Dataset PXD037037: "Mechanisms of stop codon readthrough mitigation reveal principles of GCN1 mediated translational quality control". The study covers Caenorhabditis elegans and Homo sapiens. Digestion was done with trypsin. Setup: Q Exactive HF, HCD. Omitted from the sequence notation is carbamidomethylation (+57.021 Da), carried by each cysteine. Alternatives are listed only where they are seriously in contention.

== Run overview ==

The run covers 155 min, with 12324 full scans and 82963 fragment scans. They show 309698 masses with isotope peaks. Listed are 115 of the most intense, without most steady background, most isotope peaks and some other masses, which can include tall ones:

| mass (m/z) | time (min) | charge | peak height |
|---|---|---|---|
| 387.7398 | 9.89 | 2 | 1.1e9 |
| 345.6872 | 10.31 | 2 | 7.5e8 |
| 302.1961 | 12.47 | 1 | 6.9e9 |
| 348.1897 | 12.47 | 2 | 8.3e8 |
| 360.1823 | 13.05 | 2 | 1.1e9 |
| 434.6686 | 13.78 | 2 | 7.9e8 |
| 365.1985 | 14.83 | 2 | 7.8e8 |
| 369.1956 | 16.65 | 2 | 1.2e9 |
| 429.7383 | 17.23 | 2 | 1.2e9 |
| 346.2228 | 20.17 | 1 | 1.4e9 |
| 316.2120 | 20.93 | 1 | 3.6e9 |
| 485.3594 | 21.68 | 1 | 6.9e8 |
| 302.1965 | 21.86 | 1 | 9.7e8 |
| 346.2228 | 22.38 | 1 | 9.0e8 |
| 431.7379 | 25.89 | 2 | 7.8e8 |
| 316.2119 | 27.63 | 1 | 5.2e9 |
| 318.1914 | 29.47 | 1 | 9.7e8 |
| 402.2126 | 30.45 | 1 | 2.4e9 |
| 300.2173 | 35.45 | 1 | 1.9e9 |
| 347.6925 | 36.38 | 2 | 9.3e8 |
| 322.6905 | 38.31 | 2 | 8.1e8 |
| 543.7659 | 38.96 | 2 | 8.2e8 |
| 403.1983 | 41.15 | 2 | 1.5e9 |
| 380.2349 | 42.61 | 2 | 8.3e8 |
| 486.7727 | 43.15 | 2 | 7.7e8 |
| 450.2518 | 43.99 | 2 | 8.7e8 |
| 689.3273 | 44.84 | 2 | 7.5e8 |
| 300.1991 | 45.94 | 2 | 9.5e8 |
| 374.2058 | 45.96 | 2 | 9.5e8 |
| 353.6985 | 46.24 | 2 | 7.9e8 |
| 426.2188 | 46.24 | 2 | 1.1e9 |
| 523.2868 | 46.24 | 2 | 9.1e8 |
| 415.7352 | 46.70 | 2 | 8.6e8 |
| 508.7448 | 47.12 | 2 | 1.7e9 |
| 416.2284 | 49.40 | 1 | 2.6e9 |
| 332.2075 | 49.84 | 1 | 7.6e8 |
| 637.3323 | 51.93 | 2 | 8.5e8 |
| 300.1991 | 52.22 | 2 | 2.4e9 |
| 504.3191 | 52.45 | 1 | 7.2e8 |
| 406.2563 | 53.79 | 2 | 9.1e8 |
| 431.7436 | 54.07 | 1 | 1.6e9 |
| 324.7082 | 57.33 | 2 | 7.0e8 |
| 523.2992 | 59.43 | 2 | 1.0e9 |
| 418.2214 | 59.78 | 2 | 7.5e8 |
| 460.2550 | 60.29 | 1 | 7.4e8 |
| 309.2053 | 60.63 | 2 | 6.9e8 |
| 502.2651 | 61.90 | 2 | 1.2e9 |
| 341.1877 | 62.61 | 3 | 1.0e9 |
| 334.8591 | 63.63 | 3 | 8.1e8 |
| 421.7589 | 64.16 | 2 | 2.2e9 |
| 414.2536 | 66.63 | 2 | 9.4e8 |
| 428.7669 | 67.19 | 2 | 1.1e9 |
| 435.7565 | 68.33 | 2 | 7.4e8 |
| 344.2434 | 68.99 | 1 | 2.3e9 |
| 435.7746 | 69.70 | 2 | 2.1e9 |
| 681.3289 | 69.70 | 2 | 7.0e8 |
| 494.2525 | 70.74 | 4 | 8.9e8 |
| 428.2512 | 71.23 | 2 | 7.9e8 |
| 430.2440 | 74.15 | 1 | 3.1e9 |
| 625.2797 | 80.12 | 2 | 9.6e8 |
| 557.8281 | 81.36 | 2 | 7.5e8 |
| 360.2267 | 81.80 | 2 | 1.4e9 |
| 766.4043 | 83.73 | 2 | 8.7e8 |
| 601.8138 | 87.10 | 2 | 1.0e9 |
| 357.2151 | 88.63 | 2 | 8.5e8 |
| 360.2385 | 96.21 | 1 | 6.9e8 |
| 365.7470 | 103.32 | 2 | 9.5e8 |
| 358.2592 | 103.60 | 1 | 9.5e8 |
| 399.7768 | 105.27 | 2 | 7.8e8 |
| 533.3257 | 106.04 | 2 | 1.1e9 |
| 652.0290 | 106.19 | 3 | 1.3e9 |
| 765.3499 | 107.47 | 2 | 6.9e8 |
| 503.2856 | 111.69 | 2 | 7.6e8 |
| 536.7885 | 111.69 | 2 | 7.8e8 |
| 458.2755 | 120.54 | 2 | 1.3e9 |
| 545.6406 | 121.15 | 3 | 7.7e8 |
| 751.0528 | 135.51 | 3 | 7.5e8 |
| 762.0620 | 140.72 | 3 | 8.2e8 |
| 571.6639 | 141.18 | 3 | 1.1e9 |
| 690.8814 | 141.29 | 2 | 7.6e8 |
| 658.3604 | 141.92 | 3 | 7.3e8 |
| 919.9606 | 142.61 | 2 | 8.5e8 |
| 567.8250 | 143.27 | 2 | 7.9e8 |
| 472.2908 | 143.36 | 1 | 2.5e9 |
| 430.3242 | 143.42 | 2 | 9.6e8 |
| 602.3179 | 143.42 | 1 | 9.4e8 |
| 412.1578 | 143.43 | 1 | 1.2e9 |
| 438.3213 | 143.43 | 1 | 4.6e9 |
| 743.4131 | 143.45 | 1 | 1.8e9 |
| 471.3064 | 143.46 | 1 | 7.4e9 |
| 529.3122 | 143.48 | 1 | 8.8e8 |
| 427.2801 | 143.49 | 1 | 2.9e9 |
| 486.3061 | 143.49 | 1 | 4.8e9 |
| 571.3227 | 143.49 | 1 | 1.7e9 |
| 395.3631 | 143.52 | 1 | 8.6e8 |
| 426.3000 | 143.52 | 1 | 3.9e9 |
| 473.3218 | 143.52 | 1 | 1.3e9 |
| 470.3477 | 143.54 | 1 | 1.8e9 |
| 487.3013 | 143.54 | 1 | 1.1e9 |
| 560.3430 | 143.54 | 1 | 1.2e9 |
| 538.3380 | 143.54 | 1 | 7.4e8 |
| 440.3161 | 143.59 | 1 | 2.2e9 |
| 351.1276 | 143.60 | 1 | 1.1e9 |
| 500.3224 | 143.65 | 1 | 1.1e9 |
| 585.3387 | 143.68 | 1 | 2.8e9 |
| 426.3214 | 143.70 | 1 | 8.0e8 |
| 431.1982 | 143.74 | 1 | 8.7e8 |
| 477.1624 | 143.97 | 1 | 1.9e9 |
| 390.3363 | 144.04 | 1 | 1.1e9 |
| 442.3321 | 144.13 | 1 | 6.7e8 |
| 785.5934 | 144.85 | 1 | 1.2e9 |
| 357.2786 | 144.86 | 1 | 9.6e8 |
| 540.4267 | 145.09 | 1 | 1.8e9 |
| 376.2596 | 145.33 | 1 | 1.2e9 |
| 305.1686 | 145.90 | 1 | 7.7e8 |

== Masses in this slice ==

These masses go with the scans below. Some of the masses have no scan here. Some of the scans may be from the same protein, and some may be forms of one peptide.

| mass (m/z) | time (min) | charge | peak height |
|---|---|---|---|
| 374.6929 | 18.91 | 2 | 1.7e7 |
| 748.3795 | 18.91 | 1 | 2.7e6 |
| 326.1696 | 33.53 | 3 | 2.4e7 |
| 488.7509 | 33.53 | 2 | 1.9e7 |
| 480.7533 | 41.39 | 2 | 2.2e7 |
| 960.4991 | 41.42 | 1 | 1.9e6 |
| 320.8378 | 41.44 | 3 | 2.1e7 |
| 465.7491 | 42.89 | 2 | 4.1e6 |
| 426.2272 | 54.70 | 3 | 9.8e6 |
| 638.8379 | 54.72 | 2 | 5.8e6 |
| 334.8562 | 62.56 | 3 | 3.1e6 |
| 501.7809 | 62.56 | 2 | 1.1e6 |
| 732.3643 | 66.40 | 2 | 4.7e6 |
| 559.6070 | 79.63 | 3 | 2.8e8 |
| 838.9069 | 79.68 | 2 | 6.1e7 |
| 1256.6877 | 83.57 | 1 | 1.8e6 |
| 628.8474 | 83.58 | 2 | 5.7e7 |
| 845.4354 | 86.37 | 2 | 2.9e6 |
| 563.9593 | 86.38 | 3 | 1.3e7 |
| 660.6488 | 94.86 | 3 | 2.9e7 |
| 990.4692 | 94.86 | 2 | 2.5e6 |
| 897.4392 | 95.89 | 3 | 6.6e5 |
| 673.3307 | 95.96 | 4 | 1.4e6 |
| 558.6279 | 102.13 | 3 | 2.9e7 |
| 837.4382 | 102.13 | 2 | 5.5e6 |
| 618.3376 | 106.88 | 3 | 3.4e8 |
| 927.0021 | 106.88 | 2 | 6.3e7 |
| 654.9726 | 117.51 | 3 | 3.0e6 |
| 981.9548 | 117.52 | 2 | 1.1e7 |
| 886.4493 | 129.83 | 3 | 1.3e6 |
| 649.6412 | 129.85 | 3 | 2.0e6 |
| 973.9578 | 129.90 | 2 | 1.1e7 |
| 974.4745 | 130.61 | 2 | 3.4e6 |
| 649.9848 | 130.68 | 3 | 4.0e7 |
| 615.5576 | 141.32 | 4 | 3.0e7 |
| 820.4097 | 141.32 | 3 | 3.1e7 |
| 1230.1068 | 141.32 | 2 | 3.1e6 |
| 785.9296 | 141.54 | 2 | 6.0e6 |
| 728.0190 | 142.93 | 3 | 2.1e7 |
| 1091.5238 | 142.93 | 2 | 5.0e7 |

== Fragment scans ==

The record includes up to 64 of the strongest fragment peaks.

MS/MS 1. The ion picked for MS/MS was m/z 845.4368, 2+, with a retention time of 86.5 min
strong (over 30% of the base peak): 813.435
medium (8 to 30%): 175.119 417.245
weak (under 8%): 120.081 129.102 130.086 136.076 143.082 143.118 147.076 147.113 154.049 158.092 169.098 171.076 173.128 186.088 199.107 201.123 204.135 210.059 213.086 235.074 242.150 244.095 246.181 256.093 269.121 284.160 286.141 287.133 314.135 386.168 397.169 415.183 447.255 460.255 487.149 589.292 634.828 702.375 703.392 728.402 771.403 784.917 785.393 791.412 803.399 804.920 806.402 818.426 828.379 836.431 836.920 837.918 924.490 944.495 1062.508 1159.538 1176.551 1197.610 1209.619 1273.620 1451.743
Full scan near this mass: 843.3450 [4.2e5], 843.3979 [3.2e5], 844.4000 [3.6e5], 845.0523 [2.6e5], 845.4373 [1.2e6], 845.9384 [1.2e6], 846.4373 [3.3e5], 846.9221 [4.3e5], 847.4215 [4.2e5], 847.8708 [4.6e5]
Assignment: SM[Oxidation]IQGGRLEIGDIER (90%)
Source protein: Vitellogenin-6 (vit-6, P18948)
Labelled peaks: 158.09 -> y1-NH3, 171.08 -> b2-CH4SO, 175.12 -> y1, 235.07 -> b2, 284.16 -> b3-CH4SO, 286.14 -> int IGD, 287.13 -> y2-NH3, 415.18 -> int EIGD, 417.25 -> y3, 589.29 -> y5, 702.38 -> y6, 728.40 -> y13^2, 813.44 -> prec-CH4SO^2, 836.43 -> prec-H2O^2, 836.92 -> prec-NH3^2, 924.49 -> b9-CH4SO, 944.50 -> y8, 1197.61 -> y11-NH3, 1209.62 -> b12-CH4SO, 1273.62 -> b12, 1451.74 -> b14-CH4SO

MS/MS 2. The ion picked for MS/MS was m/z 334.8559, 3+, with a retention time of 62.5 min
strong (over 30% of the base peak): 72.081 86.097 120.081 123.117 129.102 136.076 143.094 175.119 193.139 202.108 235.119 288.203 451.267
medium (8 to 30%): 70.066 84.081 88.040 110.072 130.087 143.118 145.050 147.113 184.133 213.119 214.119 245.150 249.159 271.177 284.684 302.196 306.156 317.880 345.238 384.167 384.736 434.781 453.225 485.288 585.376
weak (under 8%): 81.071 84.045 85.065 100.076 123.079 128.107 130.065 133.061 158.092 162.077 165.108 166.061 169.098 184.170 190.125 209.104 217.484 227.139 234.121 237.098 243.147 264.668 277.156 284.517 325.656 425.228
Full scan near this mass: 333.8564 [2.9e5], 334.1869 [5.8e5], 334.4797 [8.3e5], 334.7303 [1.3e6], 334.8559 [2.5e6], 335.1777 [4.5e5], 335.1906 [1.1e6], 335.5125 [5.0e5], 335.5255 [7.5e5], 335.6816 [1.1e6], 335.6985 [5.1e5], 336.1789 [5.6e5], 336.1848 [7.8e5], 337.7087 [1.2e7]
Assignment: PHAFVYIR (99%)
Source protein: Vitellogenin-6 (vit-6, P18948)
Labelled peaks: 70.07 -> imm. P, 72.08 -> imm. V, 86.10 -> imm. L/I, 110.07 -> imm. H, 120.08 -> imm. F, 136.08 -> imm. Y, 158.09 -> y1-NH3, 175.12 -> y1, 209.10 -> int HA, 235.12 -> b2, 249.16 -> int YI-CO, 271.18 -> y2-NH3, 277.16 -> int YI, 288.20 -> y2, 306.16 -> b3, 425.23 -> a4, 451.27 -> y3, 453.23 -> b4

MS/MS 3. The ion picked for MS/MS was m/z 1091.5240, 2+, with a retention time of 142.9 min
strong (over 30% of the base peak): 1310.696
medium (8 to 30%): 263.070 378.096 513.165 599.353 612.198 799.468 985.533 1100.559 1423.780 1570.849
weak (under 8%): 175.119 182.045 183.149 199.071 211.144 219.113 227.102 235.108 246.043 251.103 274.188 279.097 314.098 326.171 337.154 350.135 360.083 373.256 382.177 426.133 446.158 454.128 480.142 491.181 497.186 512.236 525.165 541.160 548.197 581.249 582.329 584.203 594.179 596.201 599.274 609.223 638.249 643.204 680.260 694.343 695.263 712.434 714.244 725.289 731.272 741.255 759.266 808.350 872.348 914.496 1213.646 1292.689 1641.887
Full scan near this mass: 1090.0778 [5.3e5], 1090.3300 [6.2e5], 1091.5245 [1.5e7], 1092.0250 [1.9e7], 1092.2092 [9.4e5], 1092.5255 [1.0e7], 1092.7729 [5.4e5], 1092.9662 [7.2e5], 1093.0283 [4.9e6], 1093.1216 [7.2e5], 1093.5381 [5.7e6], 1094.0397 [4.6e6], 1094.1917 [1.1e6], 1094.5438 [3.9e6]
Assignment: DM[Oxidation]DYAFLPIDADSIPEVVR (99%)
Source protein: Vitellogenin-6 (vit-6, P18948)
Labelled peaks: 175.12 -> y1, 183.15 -> int LP-CO, 199.07 -> b2-CH4SO, 211.14 -> int LP, 219.11 -> int AF, 227.10 -> int PE, 235.11 -> int YA, 251.10 -> int DY-CO, 263.07 -> b2, 274.19 -> y2, 279.10 -> int DY, 314.10 -> b3-CH4SO, 326.17 -> int PID, 350.14 -> int DYA, 360.08 -> b3-H2O, 373.26 -> y3, 378.10 -> b3, 382.18 -> int YAF, 426.13 -> int M[Oxidation]DY, 512.24 -> int PIDAD, 513.17 -> a4, 541.16 -> b4, 548.20 -> b5-CH4SO, 582.33 -> y5-NH3, 584.20 -> a5, 599.35 -> y5, 612.20 -> b5, 695.26 -> b6-CH4SO, 712.43 -> y6, 731.27 -> a6, 741.26 -> b6-H2O, 759.27 -> b6, 799.47 -> y7, 808.35 -> b7-CH4SO, 872.35 -> b7, 914.50 -> y8, 985.53 -> y9, 1100.56 -> y10, 1213.65 -> y11, 1292.69 -> y12-H2O, 1310.70 -> y12, 1423.78 -> y13, 1570.85 -> y14, 1641.89 -> y15

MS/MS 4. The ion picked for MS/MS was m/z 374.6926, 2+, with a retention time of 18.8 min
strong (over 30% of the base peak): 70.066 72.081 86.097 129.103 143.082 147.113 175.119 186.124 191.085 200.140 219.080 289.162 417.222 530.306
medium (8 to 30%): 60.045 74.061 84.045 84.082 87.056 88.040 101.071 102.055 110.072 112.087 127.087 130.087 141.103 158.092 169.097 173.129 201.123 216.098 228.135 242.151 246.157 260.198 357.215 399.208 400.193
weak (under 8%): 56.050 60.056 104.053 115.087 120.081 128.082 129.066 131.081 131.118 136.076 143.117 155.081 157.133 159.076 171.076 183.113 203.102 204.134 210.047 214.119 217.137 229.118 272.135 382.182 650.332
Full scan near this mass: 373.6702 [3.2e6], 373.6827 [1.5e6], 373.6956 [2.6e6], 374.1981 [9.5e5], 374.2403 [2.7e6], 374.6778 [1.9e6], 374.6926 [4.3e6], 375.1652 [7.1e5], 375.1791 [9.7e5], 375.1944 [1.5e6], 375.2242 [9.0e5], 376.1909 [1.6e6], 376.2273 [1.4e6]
Assignment: SMIQGGR (95%)
Source protein: Vitellogenin-6 (vit-6, P18948)
Labelled peaks: 60.05 -> a1, 84.05 -> imm. Q-NH3, 86.10 -> imm. L/I, 101.07 -> imm. Q, 104.05 -> imm. M, 112.09 -> imm. R-NH3, 158.09 -> y1-NH3, 175.12 -> y1, 191.09 -> a2, 219.08 -> b2, 272.14 -> y3-NH3, 289.16 -> y3, 399.21 -> y4-H2O, 400.19 -> y4-NH3, 417.22 -> y4, 530.31 -> y5

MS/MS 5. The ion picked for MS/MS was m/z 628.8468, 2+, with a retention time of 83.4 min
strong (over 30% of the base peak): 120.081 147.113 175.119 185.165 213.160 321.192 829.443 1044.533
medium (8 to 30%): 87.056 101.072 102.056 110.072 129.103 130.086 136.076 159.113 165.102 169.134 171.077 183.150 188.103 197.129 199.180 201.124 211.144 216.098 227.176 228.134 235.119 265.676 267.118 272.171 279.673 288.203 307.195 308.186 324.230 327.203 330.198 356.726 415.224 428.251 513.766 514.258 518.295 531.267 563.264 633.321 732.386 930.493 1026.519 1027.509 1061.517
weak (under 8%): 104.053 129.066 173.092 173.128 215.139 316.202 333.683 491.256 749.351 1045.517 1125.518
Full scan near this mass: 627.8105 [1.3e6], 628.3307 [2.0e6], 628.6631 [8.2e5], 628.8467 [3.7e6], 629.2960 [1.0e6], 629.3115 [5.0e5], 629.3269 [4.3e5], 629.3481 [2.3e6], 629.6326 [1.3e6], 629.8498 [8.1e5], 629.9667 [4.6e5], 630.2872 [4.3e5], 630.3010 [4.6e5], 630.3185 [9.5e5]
Assignment: VLNTPVDTEIR (99%)
Source protein: Vitellogenin-6 (vit-6, P18948)
Labelled peaks: 87.06 -> imm. N, 102.06 -> imm. E, 169.13 -> int PV-CO, 175.12 -> y1, 185.17 -> a2, 188.10 -> int NT-CO, 197.13 -> int PV, 213.16 -> b2, 216.10 -> int NT, 228.13 -> int LN, 288.20 -> y2, 327.20 -> b3, 415.22 -> y7^2, 428.25 -> b4, 513.77 -> y9-H2O^2, 514.26 -> y9-NH3^2, 518.30 -> y4, 633.32 -> y5, 732.39 -> y6, 829.44 -> y7, 930.49 -> y8, 1026.52 -> y9-H2O, 1027.51 -> y9-NH3, 1044.53 -> y9

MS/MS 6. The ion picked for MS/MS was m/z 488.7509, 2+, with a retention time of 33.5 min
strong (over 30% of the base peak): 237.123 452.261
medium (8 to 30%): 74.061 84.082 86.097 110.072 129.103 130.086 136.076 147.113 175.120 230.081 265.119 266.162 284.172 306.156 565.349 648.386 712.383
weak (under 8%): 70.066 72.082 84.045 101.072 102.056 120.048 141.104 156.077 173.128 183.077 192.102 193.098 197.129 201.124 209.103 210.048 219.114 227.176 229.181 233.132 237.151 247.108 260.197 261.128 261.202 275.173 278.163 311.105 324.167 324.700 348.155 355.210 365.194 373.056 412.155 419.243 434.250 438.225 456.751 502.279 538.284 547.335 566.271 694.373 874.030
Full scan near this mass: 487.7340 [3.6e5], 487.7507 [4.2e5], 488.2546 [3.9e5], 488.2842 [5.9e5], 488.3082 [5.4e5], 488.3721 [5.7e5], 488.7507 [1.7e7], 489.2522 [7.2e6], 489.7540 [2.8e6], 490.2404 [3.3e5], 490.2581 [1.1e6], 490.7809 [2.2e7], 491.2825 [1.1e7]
Assignment: TYM[Oxidation]LPAHK (99%)
Source protein: Vitellogenin-6 (vit-6, P18948)
Labelled peaks: 70.07 -> imm. P, 74.06 -> a1, 84.08 -> imm. K-NH3, 86.10 -> imm. L/I, 110.07 -> imm. H, 129.10 -> y1-H2O, 130.09 -> y1-NH3, 136.08 -> imm. Y, 147.11 -> y1, 209.10 -> int AH, 233.13 -> int M[Oxidation]L-CO, 237.12 -> a2, 247.11 -> b2-H2O, 261.13 -> int M[Oxidation]L, 265.12 -> b2, 266.16 -> y2-H2O, 284.17 -> y2, 306.16 -> int PAH, 311.11 -> int YM[Oxidation], 348.16 -> b3-CH4SO, 355.21 -> y3, 412.16 -> b3, 419.24 -> int LPAH, 434.25 -> y4-H2O, 438.23 -> y7^2, 452.26 -> y4, 456.75 -> prec-CH4SO^2, 565.35 -> y5, 648.39 -> y6-CH4SO, 712.38 -> y6

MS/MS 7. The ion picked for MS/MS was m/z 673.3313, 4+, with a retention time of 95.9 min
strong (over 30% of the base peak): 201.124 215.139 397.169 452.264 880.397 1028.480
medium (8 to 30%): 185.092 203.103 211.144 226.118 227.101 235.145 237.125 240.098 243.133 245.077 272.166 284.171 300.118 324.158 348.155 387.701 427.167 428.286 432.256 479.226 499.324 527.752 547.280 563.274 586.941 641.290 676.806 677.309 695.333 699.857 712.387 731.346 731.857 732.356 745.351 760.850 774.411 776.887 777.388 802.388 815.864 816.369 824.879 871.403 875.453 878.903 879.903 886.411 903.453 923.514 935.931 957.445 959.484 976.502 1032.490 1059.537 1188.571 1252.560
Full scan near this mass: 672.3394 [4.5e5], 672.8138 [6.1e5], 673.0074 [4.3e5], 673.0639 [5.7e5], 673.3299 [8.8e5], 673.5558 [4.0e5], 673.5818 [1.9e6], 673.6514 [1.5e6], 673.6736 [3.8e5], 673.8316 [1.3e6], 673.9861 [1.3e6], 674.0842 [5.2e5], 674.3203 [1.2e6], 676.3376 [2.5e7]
Compared with scan 6, this peptide measures about 1713.81 Da heavier. The peaks in common include that scan's y2, y4 and y6.
Assignment: TVAPDARQYPEPIEM[Oxidation]TYM[Oxidation]LPAHK (90%)
Source protein: Vitellogenin-6 (vit-6, P18948)
Labelled peaks: 201.12 -> b2, 284.17 -> y2, 452.26 -> y4, 699.86 -> y12-CH4SO^2, 712.39 -> y6, 731.86 -> y12^2, 732.36 -> y12^2 isotope, 875.45 -> y7, 959.48 -> y8-NH3, 976.50 -> y8, 1059.54 -> y9-CH4SO, 1188.57 -> y10-CH4SO, 1252.56 -> y10

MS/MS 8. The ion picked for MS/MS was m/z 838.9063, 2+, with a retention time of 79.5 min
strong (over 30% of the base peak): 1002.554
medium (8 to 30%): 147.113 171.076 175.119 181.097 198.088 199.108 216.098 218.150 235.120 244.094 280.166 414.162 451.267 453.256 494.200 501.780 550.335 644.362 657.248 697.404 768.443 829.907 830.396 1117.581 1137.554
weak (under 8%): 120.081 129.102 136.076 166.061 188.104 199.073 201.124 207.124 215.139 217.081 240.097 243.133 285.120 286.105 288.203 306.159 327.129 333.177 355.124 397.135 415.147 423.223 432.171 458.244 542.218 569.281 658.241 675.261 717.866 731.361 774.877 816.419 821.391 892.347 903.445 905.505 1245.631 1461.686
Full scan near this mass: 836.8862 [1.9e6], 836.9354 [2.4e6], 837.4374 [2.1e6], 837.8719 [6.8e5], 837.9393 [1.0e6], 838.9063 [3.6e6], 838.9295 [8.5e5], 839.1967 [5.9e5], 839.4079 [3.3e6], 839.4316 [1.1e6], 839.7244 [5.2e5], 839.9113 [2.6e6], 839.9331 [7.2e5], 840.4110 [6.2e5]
Against scan 2, the neutral mass is about 674.25 Da heavier. Shared peaks include scan 2's y1, y2 and y3.
Assignment: QSSEQDPHAFVYIR (99%)
Source protein: Vitellogenin-6 (vit-6, P18948)
Labelled peaks: 120.08 -> imm. F, 136.08 -> imm. Y, 175.12 -> y1, 188.10 -> a2, 198.09 -> b2-H2O, 199.07 -> b2-NH3, 207.12 -> int PH-CO, 216.10 -> b2, 217.08 -> int SE, 235.12 -> int PH, 244.09 -> int QD, 285.12 -> b3-H2O, 286.11 -> b3-NH3, 288.20 -> y2, 306.16 -> int PHA, 414.16 -> b4-H2O, 415.15 -> b4-NH3, 432.17 -> b4, 451.27 -> y3, 453.26 -> y7^2, 501.78 -> y8^2, 542.22 -> b5-H2O, 550.34 -> y4, 657.25 -> b6-H2O, 675.26 -> b6, 697.40 -> y5, 731.36 -> y12^2, 768.44 -> y6, 774.88 -> y13^2, 829.91 -> prec-H2O^2, 830.40 -> prec-NH3^2, 892.35 -> b8-NH3, 905.51 -> y7, 1002.55 -> y8, 1117.58 -> y9, 1245.63 -> y10

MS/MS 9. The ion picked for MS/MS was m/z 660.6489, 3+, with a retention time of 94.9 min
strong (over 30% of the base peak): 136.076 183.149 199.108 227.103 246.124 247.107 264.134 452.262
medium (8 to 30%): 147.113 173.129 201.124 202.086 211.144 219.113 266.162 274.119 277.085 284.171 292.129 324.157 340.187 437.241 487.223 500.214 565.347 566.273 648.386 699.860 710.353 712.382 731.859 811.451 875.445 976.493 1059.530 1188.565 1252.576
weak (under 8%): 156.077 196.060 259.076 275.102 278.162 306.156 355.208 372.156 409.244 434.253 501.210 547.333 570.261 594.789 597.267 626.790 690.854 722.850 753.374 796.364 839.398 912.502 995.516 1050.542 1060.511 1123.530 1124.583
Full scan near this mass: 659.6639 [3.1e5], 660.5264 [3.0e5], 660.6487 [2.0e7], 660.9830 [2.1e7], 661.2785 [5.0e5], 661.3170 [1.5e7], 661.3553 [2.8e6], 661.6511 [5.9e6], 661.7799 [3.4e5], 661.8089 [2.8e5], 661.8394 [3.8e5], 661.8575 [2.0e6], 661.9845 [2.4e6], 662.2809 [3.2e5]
Compared with scan 7, the neutral mass is about 710.37 Da lighter. Shared peaks include that scan's y2, y4, y6, y7, y8, y10 and y12^2.
Assignment: QYPEPIEM[Oxidation]TYM[Oxidation]LPAHK (99%)
Source protein: Vitellogenin-6 (vit-6, P18948)
Labelled peaks: 136.08 -> imm. Y, 147.11 -> y1, 183.15 -> int PI-CO, 199.11 -> int PE-CO, 211.14 -> int PI, 227.10 -> int PE, 259.08 -> int EM[Oxidation]-H2O, 264.13 -> a2, 266.16 -> y2-H2O, 274.12 -> b2-H2O, 275.10 -> b2-NH3, 277.09 -> int EM[Oxidation], 284.17 -> y2, 292.13 -> b2, 306.16 -> int PAH, 324.16 -> int PEP, 340.19 -> int EPI, 355.21 -> y3, 372.16 -> b3-NH3, 434.25 -> y4-H2O, 437.24 -> int PEPI, 452.26 -> y4, 487.22 -> int PIEM[Oxidation], 500.21 -> b4-H2O, 565.35 -> y5, 594.79 -> y10-CH4SO^2, 597.27 -> b5-H2O, 626.79 -> y10^2, 648.39 -> y6-CH4SO, 699.86 -> y12-CH4SO^2, 710.35 -> b6-H2O, 712.38 -> y6, 722.85 -> y12-H2O^2, 731.86 -> y12^2, 811.45 -> y7-CH4SO, 839.40 -> b7-H2O, 875.45 -> y7, 976.49 -> y8, 1059.53 -> y9-CH4SO, 1123.53 -> y9, 1252.58 -> y10

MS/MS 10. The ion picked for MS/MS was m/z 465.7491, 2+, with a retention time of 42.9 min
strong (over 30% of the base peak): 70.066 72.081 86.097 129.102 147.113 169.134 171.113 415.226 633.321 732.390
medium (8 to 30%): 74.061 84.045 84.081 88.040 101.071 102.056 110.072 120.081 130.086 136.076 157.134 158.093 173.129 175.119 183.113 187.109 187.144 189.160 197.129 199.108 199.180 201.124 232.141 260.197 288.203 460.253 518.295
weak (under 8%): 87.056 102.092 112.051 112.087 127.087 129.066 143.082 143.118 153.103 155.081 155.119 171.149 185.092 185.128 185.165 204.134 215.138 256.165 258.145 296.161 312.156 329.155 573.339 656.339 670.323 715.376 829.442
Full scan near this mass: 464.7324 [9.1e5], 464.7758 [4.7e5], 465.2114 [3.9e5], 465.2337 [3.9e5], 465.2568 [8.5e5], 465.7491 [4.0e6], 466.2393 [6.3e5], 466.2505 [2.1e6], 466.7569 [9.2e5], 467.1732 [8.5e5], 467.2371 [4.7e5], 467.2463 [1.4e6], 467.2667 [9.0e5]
Compared with scan 5, this peptide measures about 326.20 Da lighter. Shared peaks include that scan's y1, y2, y4, y5, y6, y7 and y7^2.
Assignment: TPVDTEIR (99%)
Source protein: Vitellogenin-6 (vit-6, P18948)
Labelled peaks: 70.07 -> imm. P, 72.08 -> imm. V, 74.06 -> a1, 84.05 -> imm. E-H2O, 86.10 -> imm. L/I, 88.04 -> imm. D, 102.06 -> imm. E, 112.09 -> imm. R-NH3, 158.09 -> y1-NH3, 169.13 -> int PV-CO, 171.11 -> a2, 175.12 -> y1, 197.13 -> int PV, 199.11 -> b2, 288.20 -> y2, 312.16 -> int PVD, 415.23 -> y7^2, 518.30 -> y4, 633.32 -> y5, 732.39 -> y6, 829.44 -> y7

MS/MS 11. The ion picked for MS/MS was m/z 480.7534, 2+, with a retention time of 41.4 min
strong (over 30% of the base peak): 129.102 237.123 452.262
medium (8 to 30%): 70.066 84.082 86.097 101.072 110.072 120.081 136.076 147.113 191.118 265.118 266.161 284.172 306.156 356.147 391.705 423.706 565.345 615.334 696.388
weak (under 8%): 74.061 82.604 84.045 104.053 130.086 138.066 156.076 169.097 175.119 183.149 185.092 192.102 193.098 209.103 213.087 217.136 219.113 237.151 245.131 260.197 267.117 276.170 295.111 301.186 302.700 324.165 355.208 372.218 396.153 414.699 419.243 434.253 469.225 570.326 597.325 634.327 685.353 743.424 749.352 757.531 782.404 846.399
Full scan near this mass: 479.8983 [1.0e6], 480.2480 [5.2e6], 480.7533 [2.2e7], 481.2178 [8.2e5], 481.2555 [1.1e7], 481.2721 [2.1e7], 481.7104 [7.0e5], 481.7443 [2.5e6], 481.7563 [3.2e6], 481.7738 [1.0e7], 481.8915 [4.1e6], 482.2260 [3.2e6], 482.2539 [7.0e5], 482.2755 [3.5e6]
Relative to scan 6, the neutral mass is about 16.00 Da lighter. The peaks in common include scan 6's b2, y1, y2, y3, y4 and y5. Moved by the same mass: that scan's y6 to 696.39.
Assignment: TYMLPAHK (99%)
Source protein: Vitellogenin-6 (vit-6, P18948)
Labelled peaks: 70.07 -> imm. P, 74.06 -> a1, 84.08 -> imm. K-NH3, 86.10 -> imm. L/I, 104.05 -> imm. M, 110.07 -> imm. H, 129.10 -> y1-H2O, 130.09 -> y1-NH3, 136.08 -> imm. Y, 147.11 -> y1, 169.10 -> int PA, 209.10 -> int AH, 217.14 -> int ML-CO, 237.12 -> a2, 245.13 -> int ML, 265.12 -> b2, 266.16 -> y2-H2O, 267.12 -> int YM-CO, 284.17 -> y2, 295.11 -> int YM, 306.16 -> int PAH, 355.21 -> y3, 419.24 -> int LPAH, 434.25 -> y4-H2O, 452.26 -> y4, 565.35 -> y5, 696.39 -> y6

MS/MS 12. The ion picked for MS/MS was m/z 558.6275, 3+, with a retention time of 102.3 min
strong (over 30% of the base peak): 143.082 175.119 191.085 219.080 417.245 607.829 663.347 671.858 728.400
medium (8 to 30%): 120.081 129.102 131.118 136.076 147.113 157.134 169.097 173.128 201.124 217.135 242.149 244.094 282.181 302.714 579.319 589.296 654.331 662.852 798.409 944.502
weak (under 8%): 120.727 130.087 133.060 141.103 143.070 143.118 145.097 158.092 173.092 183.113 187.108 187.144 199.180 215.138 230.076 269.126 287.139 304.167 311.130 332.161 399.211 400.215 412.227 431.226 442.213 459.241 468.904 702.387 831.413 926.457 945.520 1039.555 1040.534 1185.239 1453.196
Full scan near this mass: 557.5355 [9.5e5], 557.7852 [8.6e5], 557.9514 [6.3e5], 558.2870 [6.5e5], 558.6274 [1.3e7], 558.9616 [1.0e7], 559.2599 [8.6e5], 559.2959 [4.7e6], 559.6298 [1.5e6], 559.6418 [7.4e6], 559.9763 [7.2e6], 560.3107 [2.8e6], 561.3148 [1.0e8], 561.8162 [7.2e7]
Against scan 1, this peptide measures about 16.00 Da lighter. The peaks in common include that scan's y1, y3, y5, y8 and y13^2. Moved by the same mass: that scan's b2 to 219.08.
Assignment: SMIQGGRLEIGDIER (99%)
Source protein: Vitellogenin-6 (vit-6, P18948)
Labelled peaks: 158.09 -> y1-NH3, 175.12 -> y1, 191.09 -> a2, 219.08 -> b2, 242.15 -> int IQ, 287.14 -> y2-NH3, 332.16 -> b3, 399.21 -> int QGGR, 400.22 -> y3-NH3, 417.25 -> y3, 442.21 -> b4-H2O, 579.32 -> y10^2, 589.30 -> y5, 607.83 -> y11^2, 662.85 -> y12-H2O^2, 663.35 -> y12-NH3^2, 671.86 -> y12^2, 728.40 -> y13^2, 831.41 -> y7, 944.50 -> y8

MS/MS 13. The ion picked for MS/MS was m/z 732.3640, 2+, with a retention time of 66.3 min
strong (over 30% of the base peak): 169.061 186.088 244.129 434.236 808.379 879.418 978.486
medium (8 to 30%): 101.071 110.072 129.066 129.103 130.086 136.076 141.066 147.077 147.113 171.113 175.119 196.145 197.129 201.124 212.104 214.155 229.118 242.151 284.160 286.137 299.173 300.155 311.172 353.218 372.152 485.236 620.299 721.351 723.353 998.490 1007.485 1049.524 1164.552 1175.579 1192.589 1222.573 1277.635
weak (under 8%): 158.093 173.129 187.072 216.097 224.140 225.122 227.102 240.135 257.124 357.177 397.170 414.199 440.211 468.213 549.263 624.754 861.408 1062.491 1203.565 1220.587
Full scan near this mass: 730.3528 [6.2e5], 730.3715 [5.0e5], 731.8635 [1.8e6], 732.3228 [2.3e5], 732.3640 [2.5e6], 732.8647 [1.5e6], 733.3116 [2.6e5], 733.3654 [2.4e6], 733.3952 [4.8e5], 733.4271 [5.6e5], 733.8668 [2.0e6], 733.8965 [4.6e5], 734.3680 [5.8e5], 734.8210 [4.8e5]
Assignment: QLSQSLDREYPQ (55%); or something else (45%)
Source protein: Vitellogenin-6 (vit-6, P18948), if the peptide is right
Labelled peaks: 101.07 -> a1, 129.07 -> y1-H2O, 136.08 -> imm. Y, 147.08 -> y1, 214.16 -> a2, 224.14 -> b2-H2O, 225.12 -> b2-NH3, 227.10 -> y2-NH3, 242.15 -> b2, 244.13 -> y2, 311.17 -> b3-H2O, 440.21 -> b4-NH3, 723.35 -> prec-H2O^2, 1007.49 -> y8, 1203.57 -> b10-NH3, 1220.59 -> b10, 1222.57 -> y10

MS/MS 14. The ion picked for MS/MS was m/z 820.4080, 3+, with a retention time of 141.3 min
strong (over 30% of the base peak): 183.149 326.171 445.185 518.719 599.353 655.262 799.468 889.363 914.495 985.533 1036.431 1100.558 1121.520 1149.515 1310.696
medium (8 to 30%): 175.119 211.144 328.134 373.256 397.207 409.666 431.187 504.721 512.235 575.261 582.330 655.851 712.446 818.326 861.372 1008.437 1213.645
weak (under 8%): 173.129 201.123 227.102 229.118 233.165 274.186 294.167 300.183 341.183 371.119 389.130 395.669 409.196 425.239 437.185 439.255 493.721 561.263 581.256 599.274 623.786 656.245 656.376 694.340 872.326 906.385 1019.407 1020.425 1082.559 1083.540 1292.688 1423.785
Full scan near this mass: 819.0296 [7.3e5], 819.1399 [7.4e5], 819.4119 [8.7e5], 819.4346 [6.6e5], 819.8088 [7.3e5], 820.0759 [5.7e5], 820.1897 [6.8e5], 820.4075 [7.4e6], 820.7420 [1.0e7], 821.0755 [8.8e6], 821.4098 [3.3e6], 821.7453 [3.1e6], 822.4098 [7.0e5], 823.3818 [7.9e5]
Compared with scan 3, this peptide measures about 277.17 Da heavier. The peaks in common include that scan's y5, y7, y8, y9, y10, y11, y12 and y13. Shifted by that mass: scan 3's b3 to 655.26 (b5 here), b4 to 818.33 (b6 here), b5 to 889.36 (b7 here), b6 to 1036.43 (b8 here), b7 to 1149.52 (b9 here).
Assignment: HRDMDYAFLPIDADSIPEVVR (99%)
Source protein: Vitellogenin-6 (vit-6, P18948)
Labelled peaks: 173.13 -> int SI-CO, 175.12 -> y1, 183.15 -> int LP-CO, 201.12 -> int SI, 211.14 -> int LP, 227.10 -> int PE, 229.12 -> int ID, 274.19 -> y2, 294.17 -> b2, 300.18 -> y5^2, 326.17 -> int PID, 328.13 -> b5^2, 373.26 -> y3, 389.13 -> int DADS, 397.21 -> int PIDA, 409.20 -> b3, 409.67 -> b6^2, 425.24 -> int PEVV, 439.26 -> int LPID, 445.19 -> b7^2, 512.24 -> int PIDAD, 518.72 -> b8^2, 575.26 -> b9^2, 582.33 -> y5-NH3, 599.35 -> y5, 623.79 -> b10^2, 655.26 -> b5, 655.85 -> y12^2, 799.47 -> y7, 818.33 -> b6, 861.37 -> a7, 889.36 -> b7, 914.50 -> y8, 985.53 -> y9, 1008.44 -> a8, 1019.41 -> b8-NH3, 1036.43 -> b8, 1100.56 -> y10, 1121.52 -> a9, 1149.52 -> b9, 1213.65 -> y11, 1292.69 -> y12-H2O, 1310.70 -> y12, 1423.79 -> y13

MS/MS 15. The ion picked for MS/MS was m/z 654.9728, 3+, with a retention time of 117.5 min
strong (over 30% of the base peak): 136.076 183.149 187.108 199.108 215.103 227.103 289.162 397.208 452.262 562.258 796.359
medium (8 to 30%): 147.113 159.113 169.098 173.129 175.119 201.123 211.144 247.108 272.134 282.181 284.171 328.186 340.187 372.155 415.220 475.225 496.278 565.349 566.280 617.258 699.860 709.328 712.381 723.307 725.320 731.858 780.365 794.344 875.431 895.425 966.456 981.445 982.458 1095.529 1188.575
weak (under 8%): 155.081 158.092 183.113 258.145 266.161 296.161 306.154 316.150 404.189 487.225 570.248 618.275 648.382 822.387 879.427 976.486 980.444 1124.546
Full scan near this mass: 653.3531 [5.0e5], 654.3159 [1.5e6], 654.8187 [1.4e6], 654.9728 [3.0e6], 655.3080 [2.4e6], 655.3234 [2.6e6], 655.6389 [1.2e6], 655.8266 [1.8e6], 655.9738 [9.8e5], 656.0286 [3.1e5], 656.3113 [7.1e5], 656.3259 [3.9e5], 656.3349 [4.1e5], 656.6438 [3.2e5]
Compared with scan 9, the neutral mass is about 17.03 Da lighter. The peaks in common include that scan's y1, y2, y4, y5, y6, y8 and y12^2.
Assignment: [Gln->pyro-Glu]-QYPEPIEM[Oxidation]TYM[Oxidation]LPAHK (99%)
Source protein: Vitellogenin-6 (vit-6, P18948)
Labelled peaks: 136.08 -> imm. Y, 147.11 -> y1, 247.11 -> a2, 266.16 -> y2-H2O, 282.18 -> int LPA, 284.17 -> y2, 306.15 -> int PAH, 340.19 -> int EPI, 372.16 -> b3, 452.26 -> y4, 487.23 -> int PIEM[Oxidation], 565.35 -> y5, 566.28 -> int PEPIE, 618.28 -> y10-NH3^2, 648.38 -> y6-CH4SO, 699.86 -> y12-CH4SO^2, 712.38 -> y6, 731.86 -> y12^2, 976.49 -> y8, 1188.58 -> y10-CH4SO

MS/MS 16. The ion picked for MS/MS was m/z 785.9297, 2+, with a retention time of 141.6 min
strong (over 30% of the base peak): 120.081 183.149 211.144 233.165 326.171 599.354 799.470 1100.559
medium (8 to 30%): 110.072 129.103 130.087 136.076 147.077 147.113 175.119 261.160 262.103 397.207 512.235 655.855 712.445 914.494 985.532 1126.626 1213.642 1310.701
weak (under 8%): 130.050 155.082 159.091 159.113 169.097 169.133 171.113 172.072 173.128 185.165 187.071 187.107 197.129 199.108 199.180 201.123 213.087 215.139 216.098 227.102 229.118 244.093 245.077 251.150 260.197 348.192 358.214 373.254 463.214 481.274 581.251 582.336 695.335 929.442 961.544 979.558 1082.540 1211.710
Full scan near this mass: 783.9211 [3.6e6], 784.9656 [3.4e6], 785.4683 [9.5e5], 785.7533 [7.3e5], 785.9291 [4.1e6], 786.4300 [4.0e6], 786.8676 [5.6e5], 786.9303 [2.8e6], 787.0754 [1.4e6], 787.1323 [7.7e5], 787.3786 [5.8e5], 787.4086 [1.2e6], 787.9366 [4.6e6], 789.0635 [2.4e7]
Relative to scan 14, the neutral mass is about 888.36 Da lighter. The peaks in common include that scan's y5, y7, y8, y9, y10, y11, y12 and y12^2. Shifted by that mass: that scan's b9 to 261.16 (b2 here).
Assignment: FLPIDADSIPEVVR (99%)
Source protein: Vitellogenin-6 (vit-6, P18948)
Labelled peaks: 120.08 -> imm. F, 173.13 -> int SI-CO, 175.12 -> y1, 183.15 -> int LP-CO, 187.07 -> int DA, 199.11 -> int PE-CO, 201.12 -> int SI, 211.14 -> int LP, 227.10 -> int PE, 229.12 -> int ID, 233.17 -> a2, 261.16 -> b2, 326.17 -> int PID, 358.21 -> b3, 373.25 -> y3, 397.21 -> int PIDA, 512.24 -> int PIDAD, 582.34 -> y5-NH3, 599.35 -> y5, 655.86 -> y12^2, 712.45 -> y6, 799.47 -> y7, 914.49 -> y8, 985.53 -> y9, 1082.54 -> y10-H2O, 1100.56 -> y10, 1213.64 -> y11, 1310.70 -> y12

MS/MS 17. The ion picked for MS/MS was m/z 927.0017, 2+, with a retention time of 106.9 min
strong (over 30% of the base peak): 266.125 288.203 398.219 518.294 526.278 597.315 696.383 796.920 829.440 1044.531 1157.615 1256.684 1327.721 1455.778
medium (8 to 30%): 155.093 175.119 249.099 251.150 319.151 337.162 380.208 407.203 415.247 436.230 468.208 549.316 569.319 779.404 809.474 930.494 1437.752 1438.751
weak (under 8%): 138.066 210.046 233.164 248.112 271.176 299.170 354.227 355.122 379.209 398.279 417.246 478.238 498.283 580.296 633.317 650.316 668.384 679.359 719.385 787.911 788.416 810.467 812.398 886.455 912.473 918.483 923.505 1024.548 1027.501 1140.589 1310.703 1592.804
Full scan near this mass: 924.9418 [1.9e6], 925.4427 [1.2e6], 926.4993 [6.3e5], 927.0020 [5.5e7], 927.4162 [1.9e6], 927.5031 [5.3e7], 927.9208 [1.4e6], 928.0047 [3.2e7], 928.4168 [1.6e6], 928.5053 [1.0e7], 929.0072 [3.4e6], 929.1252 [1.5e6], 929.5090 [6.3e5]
Against scan 5, this peptide measures about 596.31 Da heavier. Shared peaks include scan 5's y1, y2, y4, y5, y7, y8 and y9. Moved by the same mass: that scan's b2 to 809.47 (b7 here), b3 to 923.51 (b8 here), b4 to 1024.55 (b9 here).
Assignment: FLHQAVLNTPVDTEIR (99%)
Source protein: Vitellogenin-6 (vit-6, P18948)
Labelled peaks: 175.12 -> y1, 233.16 -> a2, 251.15 -> int LH, 266.13 -> int HQ, 271.18 -> y2-NH3, 288.20 -> y2, 299.17 -> int QAV, 337.16 -> int HQA, 379.21 -> int LHQ, 380.21 -> b3-H2O, 398.22 -> b3, 417.25 -> y3, 436.23 -> int HQAV, 498.28 -> a4, 518.29 -> y4, 526.28 -> b4, 569.32 -> a5, 597.32 -> b5, 633.32 -> y5, 668.38 -> a6, 679.36 -> b6-NH3, 696.38 -> b6, 719.39 -> y13-H2O^2, 787.91 -> y14-H2O^2, 788.42 -> y14-NH3^2, 796.92 -> y14^2, 809.47 -> b7, 829.44 -> y7, 912.47 -> y8-H2O, 918.48 -> prec-NH3^2, 923.51 -> b8, 930.49 -> y8, 1024.55 -> b9, 1027.50 -> y9-NH3, 1044.53 -> y9, 1140.59 -> y10-NH3, 1157.62 -> y10, 1256.68 -> y11, 1310.70 -> y12-NH3, 1327.72 -> y12, 1438.75 -> y13-NH3, 1455.78 -> y13

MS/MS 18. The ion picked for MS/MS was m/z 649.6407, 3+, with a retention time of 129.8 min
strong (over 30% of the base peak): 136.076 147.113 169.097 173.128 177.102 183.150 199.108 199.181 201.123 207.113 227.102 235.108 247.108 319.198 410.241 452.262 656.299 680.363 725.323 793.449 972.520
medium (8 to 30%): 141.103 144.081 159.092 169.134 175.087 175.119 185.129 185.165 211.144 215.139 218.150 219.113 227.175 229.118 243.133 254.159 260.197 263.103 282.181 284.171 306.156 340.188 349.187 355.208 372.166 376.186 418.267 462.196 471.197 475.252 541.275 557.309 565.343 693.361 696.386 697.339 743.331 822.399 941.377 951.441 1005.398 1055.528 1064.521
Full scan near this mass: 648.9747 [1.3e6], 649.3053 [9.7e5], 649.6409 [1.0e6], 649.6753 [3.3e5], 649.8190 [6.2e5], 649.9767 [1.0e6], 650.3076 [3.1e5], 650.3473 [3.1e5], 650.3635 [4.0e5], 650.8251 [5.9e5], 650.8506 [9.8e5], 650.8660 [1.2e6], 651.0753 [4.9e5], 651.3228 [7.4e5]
Compared with scan 15, this peptide measures about 16.00 Da lighter. Recurring here: scan 15's y1, y2, y4 and y5. Shifted by that mass: that scan's y6 to 696.39.
Assignment: [Gln->pyro-Glu]-QYPEPIEM[Oxidation]TYMLPAHK (85%); or something else (15%)
Source protein: Vitellogenin-6 (vit-6, P18948)
Labelled peaks: 136.08 -> imm. Y, 147.11 -> y1, 247.11 -> a2, 282.18 -> int LPA, 284.17 -> y2, 306.16 -> int PAH, 340.19 -> int EPI, 355.21 -> y3, 452.26 -> y4, 565.34 -> y5, 696.39 -> y6
Probable second peptide in the scan: SFLEEFANVDK/2 at m/z 649.82, with 235.11 -> b2, 475.25 -> y4, 822.40 -> y7, 951.44 -> y8, 1064.52 -> y9

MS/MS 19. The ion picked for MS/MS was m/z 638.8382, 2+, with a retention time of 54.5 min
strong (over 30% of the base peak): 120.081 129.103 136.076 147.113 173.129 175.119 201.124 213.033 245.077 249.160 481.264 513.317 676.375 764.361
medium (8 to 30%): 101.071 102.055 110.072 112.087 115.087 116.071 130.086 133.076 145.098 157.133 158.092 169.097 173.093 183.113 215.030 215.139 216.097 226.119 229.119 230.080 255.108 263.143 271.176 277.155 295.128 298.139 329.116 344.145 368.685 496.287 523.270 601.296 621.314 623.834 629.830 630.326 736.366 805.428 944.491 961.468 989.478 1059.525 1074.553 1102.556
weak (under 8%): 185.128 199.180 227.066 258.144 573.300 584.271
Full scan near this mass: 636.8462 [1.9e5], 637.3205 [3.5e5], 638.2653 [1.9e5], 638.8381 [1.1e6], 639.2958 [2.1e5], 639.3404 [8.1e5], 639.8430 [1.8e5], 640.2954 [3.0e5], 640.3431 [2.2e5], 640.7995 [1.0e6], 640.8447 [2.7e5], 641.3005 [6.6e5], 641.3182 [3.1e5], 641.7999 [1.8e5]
Assignment: SLDREYPQIR (99%)
Source protein: Vitellogenin-6 (vit-6, P18948)
Labelled peaks: 101.07 -> imm. Q, 102.06 -> imm. E, 112.09 -> imm. R-NH3, 136.08 -> imm. Y, 158.09 -> y1-NH3, 173.13 -> a2, 175.12 -> y1, 183.11 -> b2-H2O, 201.12 -> b2, 226.12 -> int PQ, 229.12 -> int LD, 271.18 -> y2-NH3, 298.14 -> b3-H2O, 481.26 -> y7^2, 496.29 -> y4-NH3, 513.32 -> y4, 573.30 -> a5, 584.27 -> b5-NH3, 601.30 -> b5, 629.83 -> prec-H2O^2, 630.33 -> prec-NH3^2, 676.38 -> y5, 736.37 -> a6, 764.36 -> b6, 805.43 -> y6, 944.49 -> y7-NH3, 989.48 -> b8, 1059.53 -> y8-NH3, 1102.56 -> b9

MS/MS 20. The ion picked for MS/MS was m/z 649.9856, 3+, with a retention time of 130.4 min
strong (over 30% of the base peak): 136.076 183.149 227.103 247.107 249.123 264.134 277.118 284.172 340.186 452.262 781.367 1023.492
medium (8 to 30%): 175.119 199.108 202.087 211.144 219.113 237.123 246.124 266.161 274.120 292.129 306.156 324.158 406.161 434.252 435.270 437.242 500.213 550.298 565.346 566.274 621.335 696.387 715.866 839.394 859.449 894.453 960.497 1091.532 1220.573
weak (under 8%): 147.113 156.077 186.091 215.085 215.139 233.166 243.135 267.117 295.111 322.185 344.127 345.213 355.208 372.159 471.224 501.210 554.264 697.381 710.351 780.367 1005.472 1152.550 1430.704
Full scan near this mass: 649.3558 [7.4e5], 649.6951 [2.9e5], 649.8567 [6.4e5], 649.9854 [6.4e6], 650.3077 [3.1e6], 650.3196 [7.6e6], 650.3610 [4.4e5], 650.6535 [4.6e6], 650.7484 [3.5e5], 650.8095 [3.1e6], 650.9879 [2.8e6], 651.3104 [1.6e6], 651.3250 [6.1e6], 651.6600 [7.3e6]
Against scan 9, this peptide measures about 31.99 Da lighter. The peaks in common include scan 9's b2, y1, y2, y3, y4 and y5. Moved by the same mass, divided by the ion's charge: scan 9's y9 to 1091.53, y10 to 1220.57, y12^2 to 715.87.
Assignment: QYPEPIEMTYMLPAHK (99%)
Source protein: Vitellogenin-6 (vit-6, P18948)
Labelled peaks: 136.08 -> imm. Y, 147.11 -> y1, 183.15 -> int PI-CO, 199.11 -> int PE-CO, 211.14 -> int PI, 215.14 -> int IE-CO, 227.10 -> int PE, 243.14 -> int IE, 264.13 -> a2, 266.16 -> y2-H2O, 267.12 -> int YM-CO, 274.12 -> b2-H2O, 284.17 -> y2, 292.13 -> b2, 295.11 -> int YM, 306.16 -> int PAH, 340.19 -> y6-NH3^2, 355.21 -> y3, 372.16 -> b3-NH3, 434.25 -> y4-H2O, 437.24 -> int PEPI, 452.26 -> y4, 471.22 -> int PIEM, 500.21 -> b4-H2O, 565.35 -> y5, 696.39 -> y6, 710.35 -> b6-H2O, 715.87 -> y12^2, 839.39 -> b7-H2O, 859.45 -> y7, 960.50 -> y8, 1091.53 -> y9, 1220.57 -> y10, 1430.70 -> y12

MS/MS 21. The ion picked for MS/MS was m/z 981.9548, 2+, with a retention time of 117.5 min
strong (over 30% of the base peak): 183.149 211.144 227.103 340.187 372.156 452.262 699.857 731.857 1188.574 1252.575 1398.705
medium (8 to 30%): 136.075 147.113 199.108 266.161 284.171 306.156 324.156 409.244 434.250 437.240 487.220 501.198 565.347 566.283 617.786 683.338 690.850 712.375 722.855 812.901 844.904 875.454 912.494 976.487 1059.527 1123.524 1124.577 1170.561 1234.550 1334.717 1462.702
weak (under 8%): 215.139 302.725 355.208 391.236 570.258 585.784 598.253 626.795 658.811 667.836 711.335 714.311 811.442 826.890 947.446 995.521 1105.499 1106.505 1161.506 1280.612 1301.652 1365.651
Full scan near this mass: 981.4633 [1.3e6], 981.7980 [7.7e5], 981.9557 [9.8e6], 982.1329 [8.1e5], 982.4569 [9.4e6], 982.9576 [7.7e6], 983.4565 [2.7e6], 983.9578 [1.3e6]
Same neutral mass as scan 15, in a different charge state and at about the same time. Shared peaks include that scan's b3, y1, y2, y4, y5, y6, y8 and y12^2.
Assignment: [Gln->pyro-Glu]-QYPEPIEM[Oxidation]TYM[Oxidation]LPAHK (99%)
Source protein: Vitellogenin-6 (vit-6, P18948)
Labelled peaks: 136.08 -> imm. Y, 147.11 -> y1, 183.15 -> int PI-CO, 199.11 -> int PE-CO, 211.14 -> int PI, 227.10 -> int PE, 266.16 -> y2-H2O, 284.17 -> y2, 306.16 -> int PAH, 324.16 -> int PEP, 340.19 -> int EPI, 355.21 -> y3, 372.16 -> b3, 434.25 -> y4-H2O, 437.24 -> int PEPI, 452.26 -> y4, 487.22 -> int YPEP, 501.20 -> b4, 565.35 -> y5, 566.28 -> int PEPIE, 570.26 -> a5, 598.25 -> b5, 617.79 -> y10-H2O^2, 626.80 -> y10^2, 683.34 -> y11^2, 699.86 -> y12-CH4SO^2, 711.34 -> b6, 712.38 -> y6, 722.86 -> y12-H2O^2, 731.86 -> y12^2, 811.44 -> y7-CH4SO, 812.90 -> y14-CH4SO^2, 844.90 -> y14^2, 875.45 -> y7, 912.49 -> y8-CH4SO, 976.49 -> y8, 1059.53 -> y9-CH4SO, 1105.50 -> y9-H2O, 1106.51 -> y9-NH3, 1123.52 -> y9, 1188.57 -> y10-CH4SO, 1234.55 -> y10-H2O, 1252.58 -> y10, 1301.65 -> y11-CH4SO, 1365.65 -> y11, 1398.71 -> y12-CH4SO, 1462.70 -> y12

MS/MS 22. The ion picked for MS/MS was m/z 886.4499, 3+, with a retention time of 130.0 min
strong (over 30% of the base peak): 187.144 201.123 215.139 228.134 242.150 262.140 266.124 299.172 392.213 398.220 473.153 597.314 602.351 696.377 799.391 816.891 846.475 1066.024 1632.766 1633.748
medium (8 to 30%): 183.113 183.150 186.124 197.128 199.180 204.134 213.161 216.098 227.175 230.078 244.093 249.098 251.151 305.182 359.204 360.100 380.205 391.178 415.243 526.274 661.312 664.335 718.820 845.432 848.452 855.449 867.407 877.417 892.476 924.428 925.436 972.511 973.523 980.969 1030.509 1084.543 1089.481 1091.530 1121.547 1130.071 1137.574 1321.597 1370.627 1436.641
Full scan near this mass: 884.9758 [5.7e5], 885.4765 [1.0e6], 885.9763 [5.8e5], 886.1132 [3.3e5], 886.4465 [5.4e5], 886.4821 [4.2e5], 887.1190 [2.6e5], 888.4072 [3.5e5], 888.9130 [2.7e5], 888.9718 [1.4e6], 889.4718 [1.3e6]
Assignment: FLHQAVLNTPVDTEIRMNWEDK with an M+1 precursor (99%)
Source protein: Vitellogenin-6 (vit-6, P18948)
Labelled peaks: 262.14 -> y2, 299.17 -> int QAV, 380.21 -> b3-H2O, 391.18 -> y3, 398.22 -> b3, 526.27 -> b4, 597.31 -> b5, 661.31 -> y10^2, 696.38 -> b6, 718.82 -> y11^2, 799.39 -> y20^3, 816.89 -> y13^2, 867.41 -> y14^2, 924.43 -> y15^2, 980.97 -> y16^2, 1030.51 -> y17^2, 1066.02 -> y18^2, 1091.53 -> y8, 1121.55 -> y19-NH3^2, 1130.07 -> y19^2, 1321.60 -> y10, 1436.64 -> y11, 1632.77 -> y13

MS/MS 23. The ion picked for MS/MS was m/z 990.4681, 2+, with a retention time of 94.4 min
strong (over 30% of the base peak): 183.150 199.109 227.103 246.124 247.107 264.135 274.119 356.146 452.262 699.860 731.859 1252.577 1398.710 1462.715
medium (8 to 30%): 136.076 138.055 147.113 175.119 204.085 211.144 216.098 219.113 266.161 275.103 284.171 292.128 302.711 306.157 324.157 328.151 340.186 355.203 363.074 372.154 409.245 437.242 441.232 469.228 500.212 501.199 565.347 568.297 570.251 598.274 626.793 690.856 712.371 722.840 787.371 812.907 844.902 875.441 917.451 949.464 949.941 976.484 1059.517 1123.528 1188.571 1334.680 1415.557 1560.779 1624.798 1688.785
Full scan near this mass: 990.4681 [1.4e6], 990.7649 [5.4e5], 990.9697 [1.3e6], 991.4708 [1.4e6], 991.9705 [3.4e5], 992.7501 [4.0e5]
Same neutral mass as scan 9, in a different charge state and at about the same time. Shared peaks include scan 9's y5, y6, y7, y8, y9, y10, y10^2 and y12^2.
Assignment: QYPEPIEM[Oxidation]TYM[Oxidation]LPAHK (99%)
Source protein: Vitellogenin-6 (vit-6, P18948)
Labelled peaks: 136.08 -> imm. Y, 147.11 -> y1, 183.15 -> int PI-CO, 199.11 -> int PE-CO, 211.14 -> int PI, 227.10 -> int PE, 264.14 -> a2, 266.16 -> y2-H2O, 274.12 -> b2-H2O, 275.10 -> b2-NH3, 284.17 -> y2, 292.13 -> b2, 306.16 -> int PAH, 324.16 -> int PEP, 340.19 -> int EPI, 355.20 -> y3, 372.15 -> b3-NH3, 437.24 -> int PEPI, 452.26 -> y4, 469.23 -> int EPIE, 500.21 -> b4-H2O, 501.20 -> b4-NH3, 565.35 -> y5, 626.79 -> y10^2, 699.86 -> y12-CH4SO^2, 712.37 -> y6, 722.84 -> y12-H2O^2, 731.86 -> y12^2, 787.37 -> y13-H2O^2, 812.91 -> y14-CH4SO^2, 844.90 -> y14^2, 875.44 -> y7, 976.48 -> y8, 1123.53 -> y9, 1188.57 -> y10-CH4SO, 1252.58 -> y10, 1398.71 -> y12-CH4SO, 1462.72 -> y12, 1624.80 -> y14-CH4SO, 1688.79 -> y14

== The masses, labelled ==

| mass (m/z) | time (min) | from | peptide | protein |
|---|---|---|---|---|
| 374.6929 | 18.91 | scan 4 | SMIQGGR | vit-6 |
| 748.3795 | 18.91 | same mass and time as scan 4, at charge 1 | SMIQGGR | vit-6 |
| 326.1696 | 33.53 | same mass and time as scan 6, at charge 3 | TYM[Oxidation]LPAHK | vit-6 |
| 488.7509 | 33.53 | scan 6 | TYM[Oxidation]LPAHK | vit-6 |
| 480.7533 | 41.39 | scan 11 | TYMLPAHK | vit-6 |
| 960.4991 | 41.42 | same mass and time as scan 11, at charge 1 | TYMLPAHK | vit-6 |
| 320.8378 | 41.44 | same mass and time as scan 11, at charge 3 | TYMLPAHK | vit-6 |
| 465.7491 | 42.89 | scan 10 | TPVDTEIR | vit-6 |
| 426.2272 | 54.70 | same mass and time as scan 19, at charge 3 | SLDREYPQIR | vit-6 |
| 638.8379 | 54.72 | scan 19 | SLDREYPQIR | vit-6 |
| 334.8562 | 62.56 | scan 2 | PHAFVYIR | vit-6 |
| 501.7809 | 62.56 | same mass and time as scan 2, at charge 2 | PHAFVYIR | vit-6 |
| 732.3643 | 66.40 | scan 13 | QLSQSLDREYPQ (uncertain) | vit-6, if the peptide is right |
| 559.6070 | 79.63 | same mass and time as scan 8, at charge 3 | QSSEQDPHAFVYIR | vit-6 |
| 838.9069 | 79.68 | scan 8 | QSSEQDPHAFVYIR | vit-6 |
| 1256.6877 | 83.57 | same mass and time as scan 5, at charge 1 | VLNTPVDTEIR | vit-6 |
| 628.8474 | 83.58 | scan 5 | VLNTPVDTEIR | vit-6 |
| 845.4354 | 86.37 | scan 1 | SM[Oxidation]IQGGRLEIGDIER | vit-6 |
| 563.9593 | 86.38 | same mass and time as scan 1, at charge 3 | SM[Oxidation]IQGGRLEIGDIER | vit-6 |
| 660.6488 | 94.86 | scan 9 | QYPEPIEM[Oxidation]TYM[Oxidation]LPAHK | vit-6 |
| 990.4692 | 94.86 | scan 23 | QYPEPIEM[Oxidation]TYM[Oxidation]LPAHK | vit-6 |
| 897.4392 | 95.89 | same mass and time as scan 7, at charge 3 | TVAPDARQYPEPIEM[Oxidation]TYM[Oxidation]LPAHK | vit-6 |
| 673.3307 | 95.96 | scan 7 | TVAPDARQYPEPIEM[Oxidation]TYM[Oxidation]LPAHK | vit-6 |
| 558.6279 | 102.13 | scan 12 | SMIQGGRLEIGDIER | vit-6 |
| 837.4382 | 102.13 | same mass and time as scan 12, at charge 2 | SMIQGGRLEIGDIER | vit-6 |
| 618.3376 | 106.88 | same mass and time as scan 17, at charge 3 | FLHQAVLNTPVDTEIR | vit-6 |
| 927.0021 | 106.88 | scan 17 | FLHQAVLNTPVDTEIR | vit-6 |
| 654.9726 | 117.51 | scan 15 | [Gln->pyro-Glu]-QYPEPIEM[Oxidation]TYM[Oxidation]LPAHK | vit-6 |
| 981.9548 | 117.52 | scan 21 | [Gln->pyro-Glu]-QYPEPIEM[Oxidation]TYM[Oxidation]LPAHK | vit-6 |
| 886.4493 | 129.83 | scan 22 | FLHQAVLNTPVDTEIRMNWEDK with an M+1 precursor | vit-6 |
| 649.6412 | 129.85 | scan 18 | [Gln->pyro-Glu]-QYPEPIEM[Oxidation]TYMLPAHK | vit-6 |
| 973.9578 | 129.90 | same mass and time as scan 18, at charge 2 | [Gln->pyro-Glu]-QYPEPIEM[Oxidation]TYMLPAHK | vit-6 |
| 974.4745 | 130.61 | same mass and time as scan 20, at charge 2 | QYPEPIEMTYMLPAHK | vit-6 |
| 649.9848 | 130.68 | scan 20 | QYPEPIEMTYMLPAHK | vit-6 |
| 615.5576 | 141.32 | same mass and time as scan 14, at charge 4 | HRDMDYAFLPIDADSIPEVVR | vit-6 |
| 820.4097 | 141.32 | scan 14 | HRDMDYAFLPIDADSIPEVVR | vit-6 |
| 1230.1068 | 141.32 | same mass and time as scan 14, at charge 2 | HRDMDYAFLPIDADSIPEVVR | vit-6 |
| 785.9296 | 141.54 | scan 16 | FLPIDADSIPEVVR | vit-6 |
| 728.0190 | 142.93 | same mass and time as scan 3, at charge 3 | DM[Oxidation]DYAFLPIDADSIPEVVR | vit-6 |
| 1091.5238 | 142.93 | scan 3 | DM[Oxidation]DYAFLPIDADSIPEVVR | vit-6 |

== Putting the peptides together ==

- Scans 1, 2, 3, 4, 5, 6, 7, 8, 9, 10, 11, 12, 14, 15, 16, 17, 18, 19, 20, 21, 22 and 23: 15 peptides of Vitellogenin-6 (vit-6, P18948). These scans cover residues 791-840, 933-954, 983-1005 and 1010-1019 of its 1651 residues. Scan 13 may belong here too.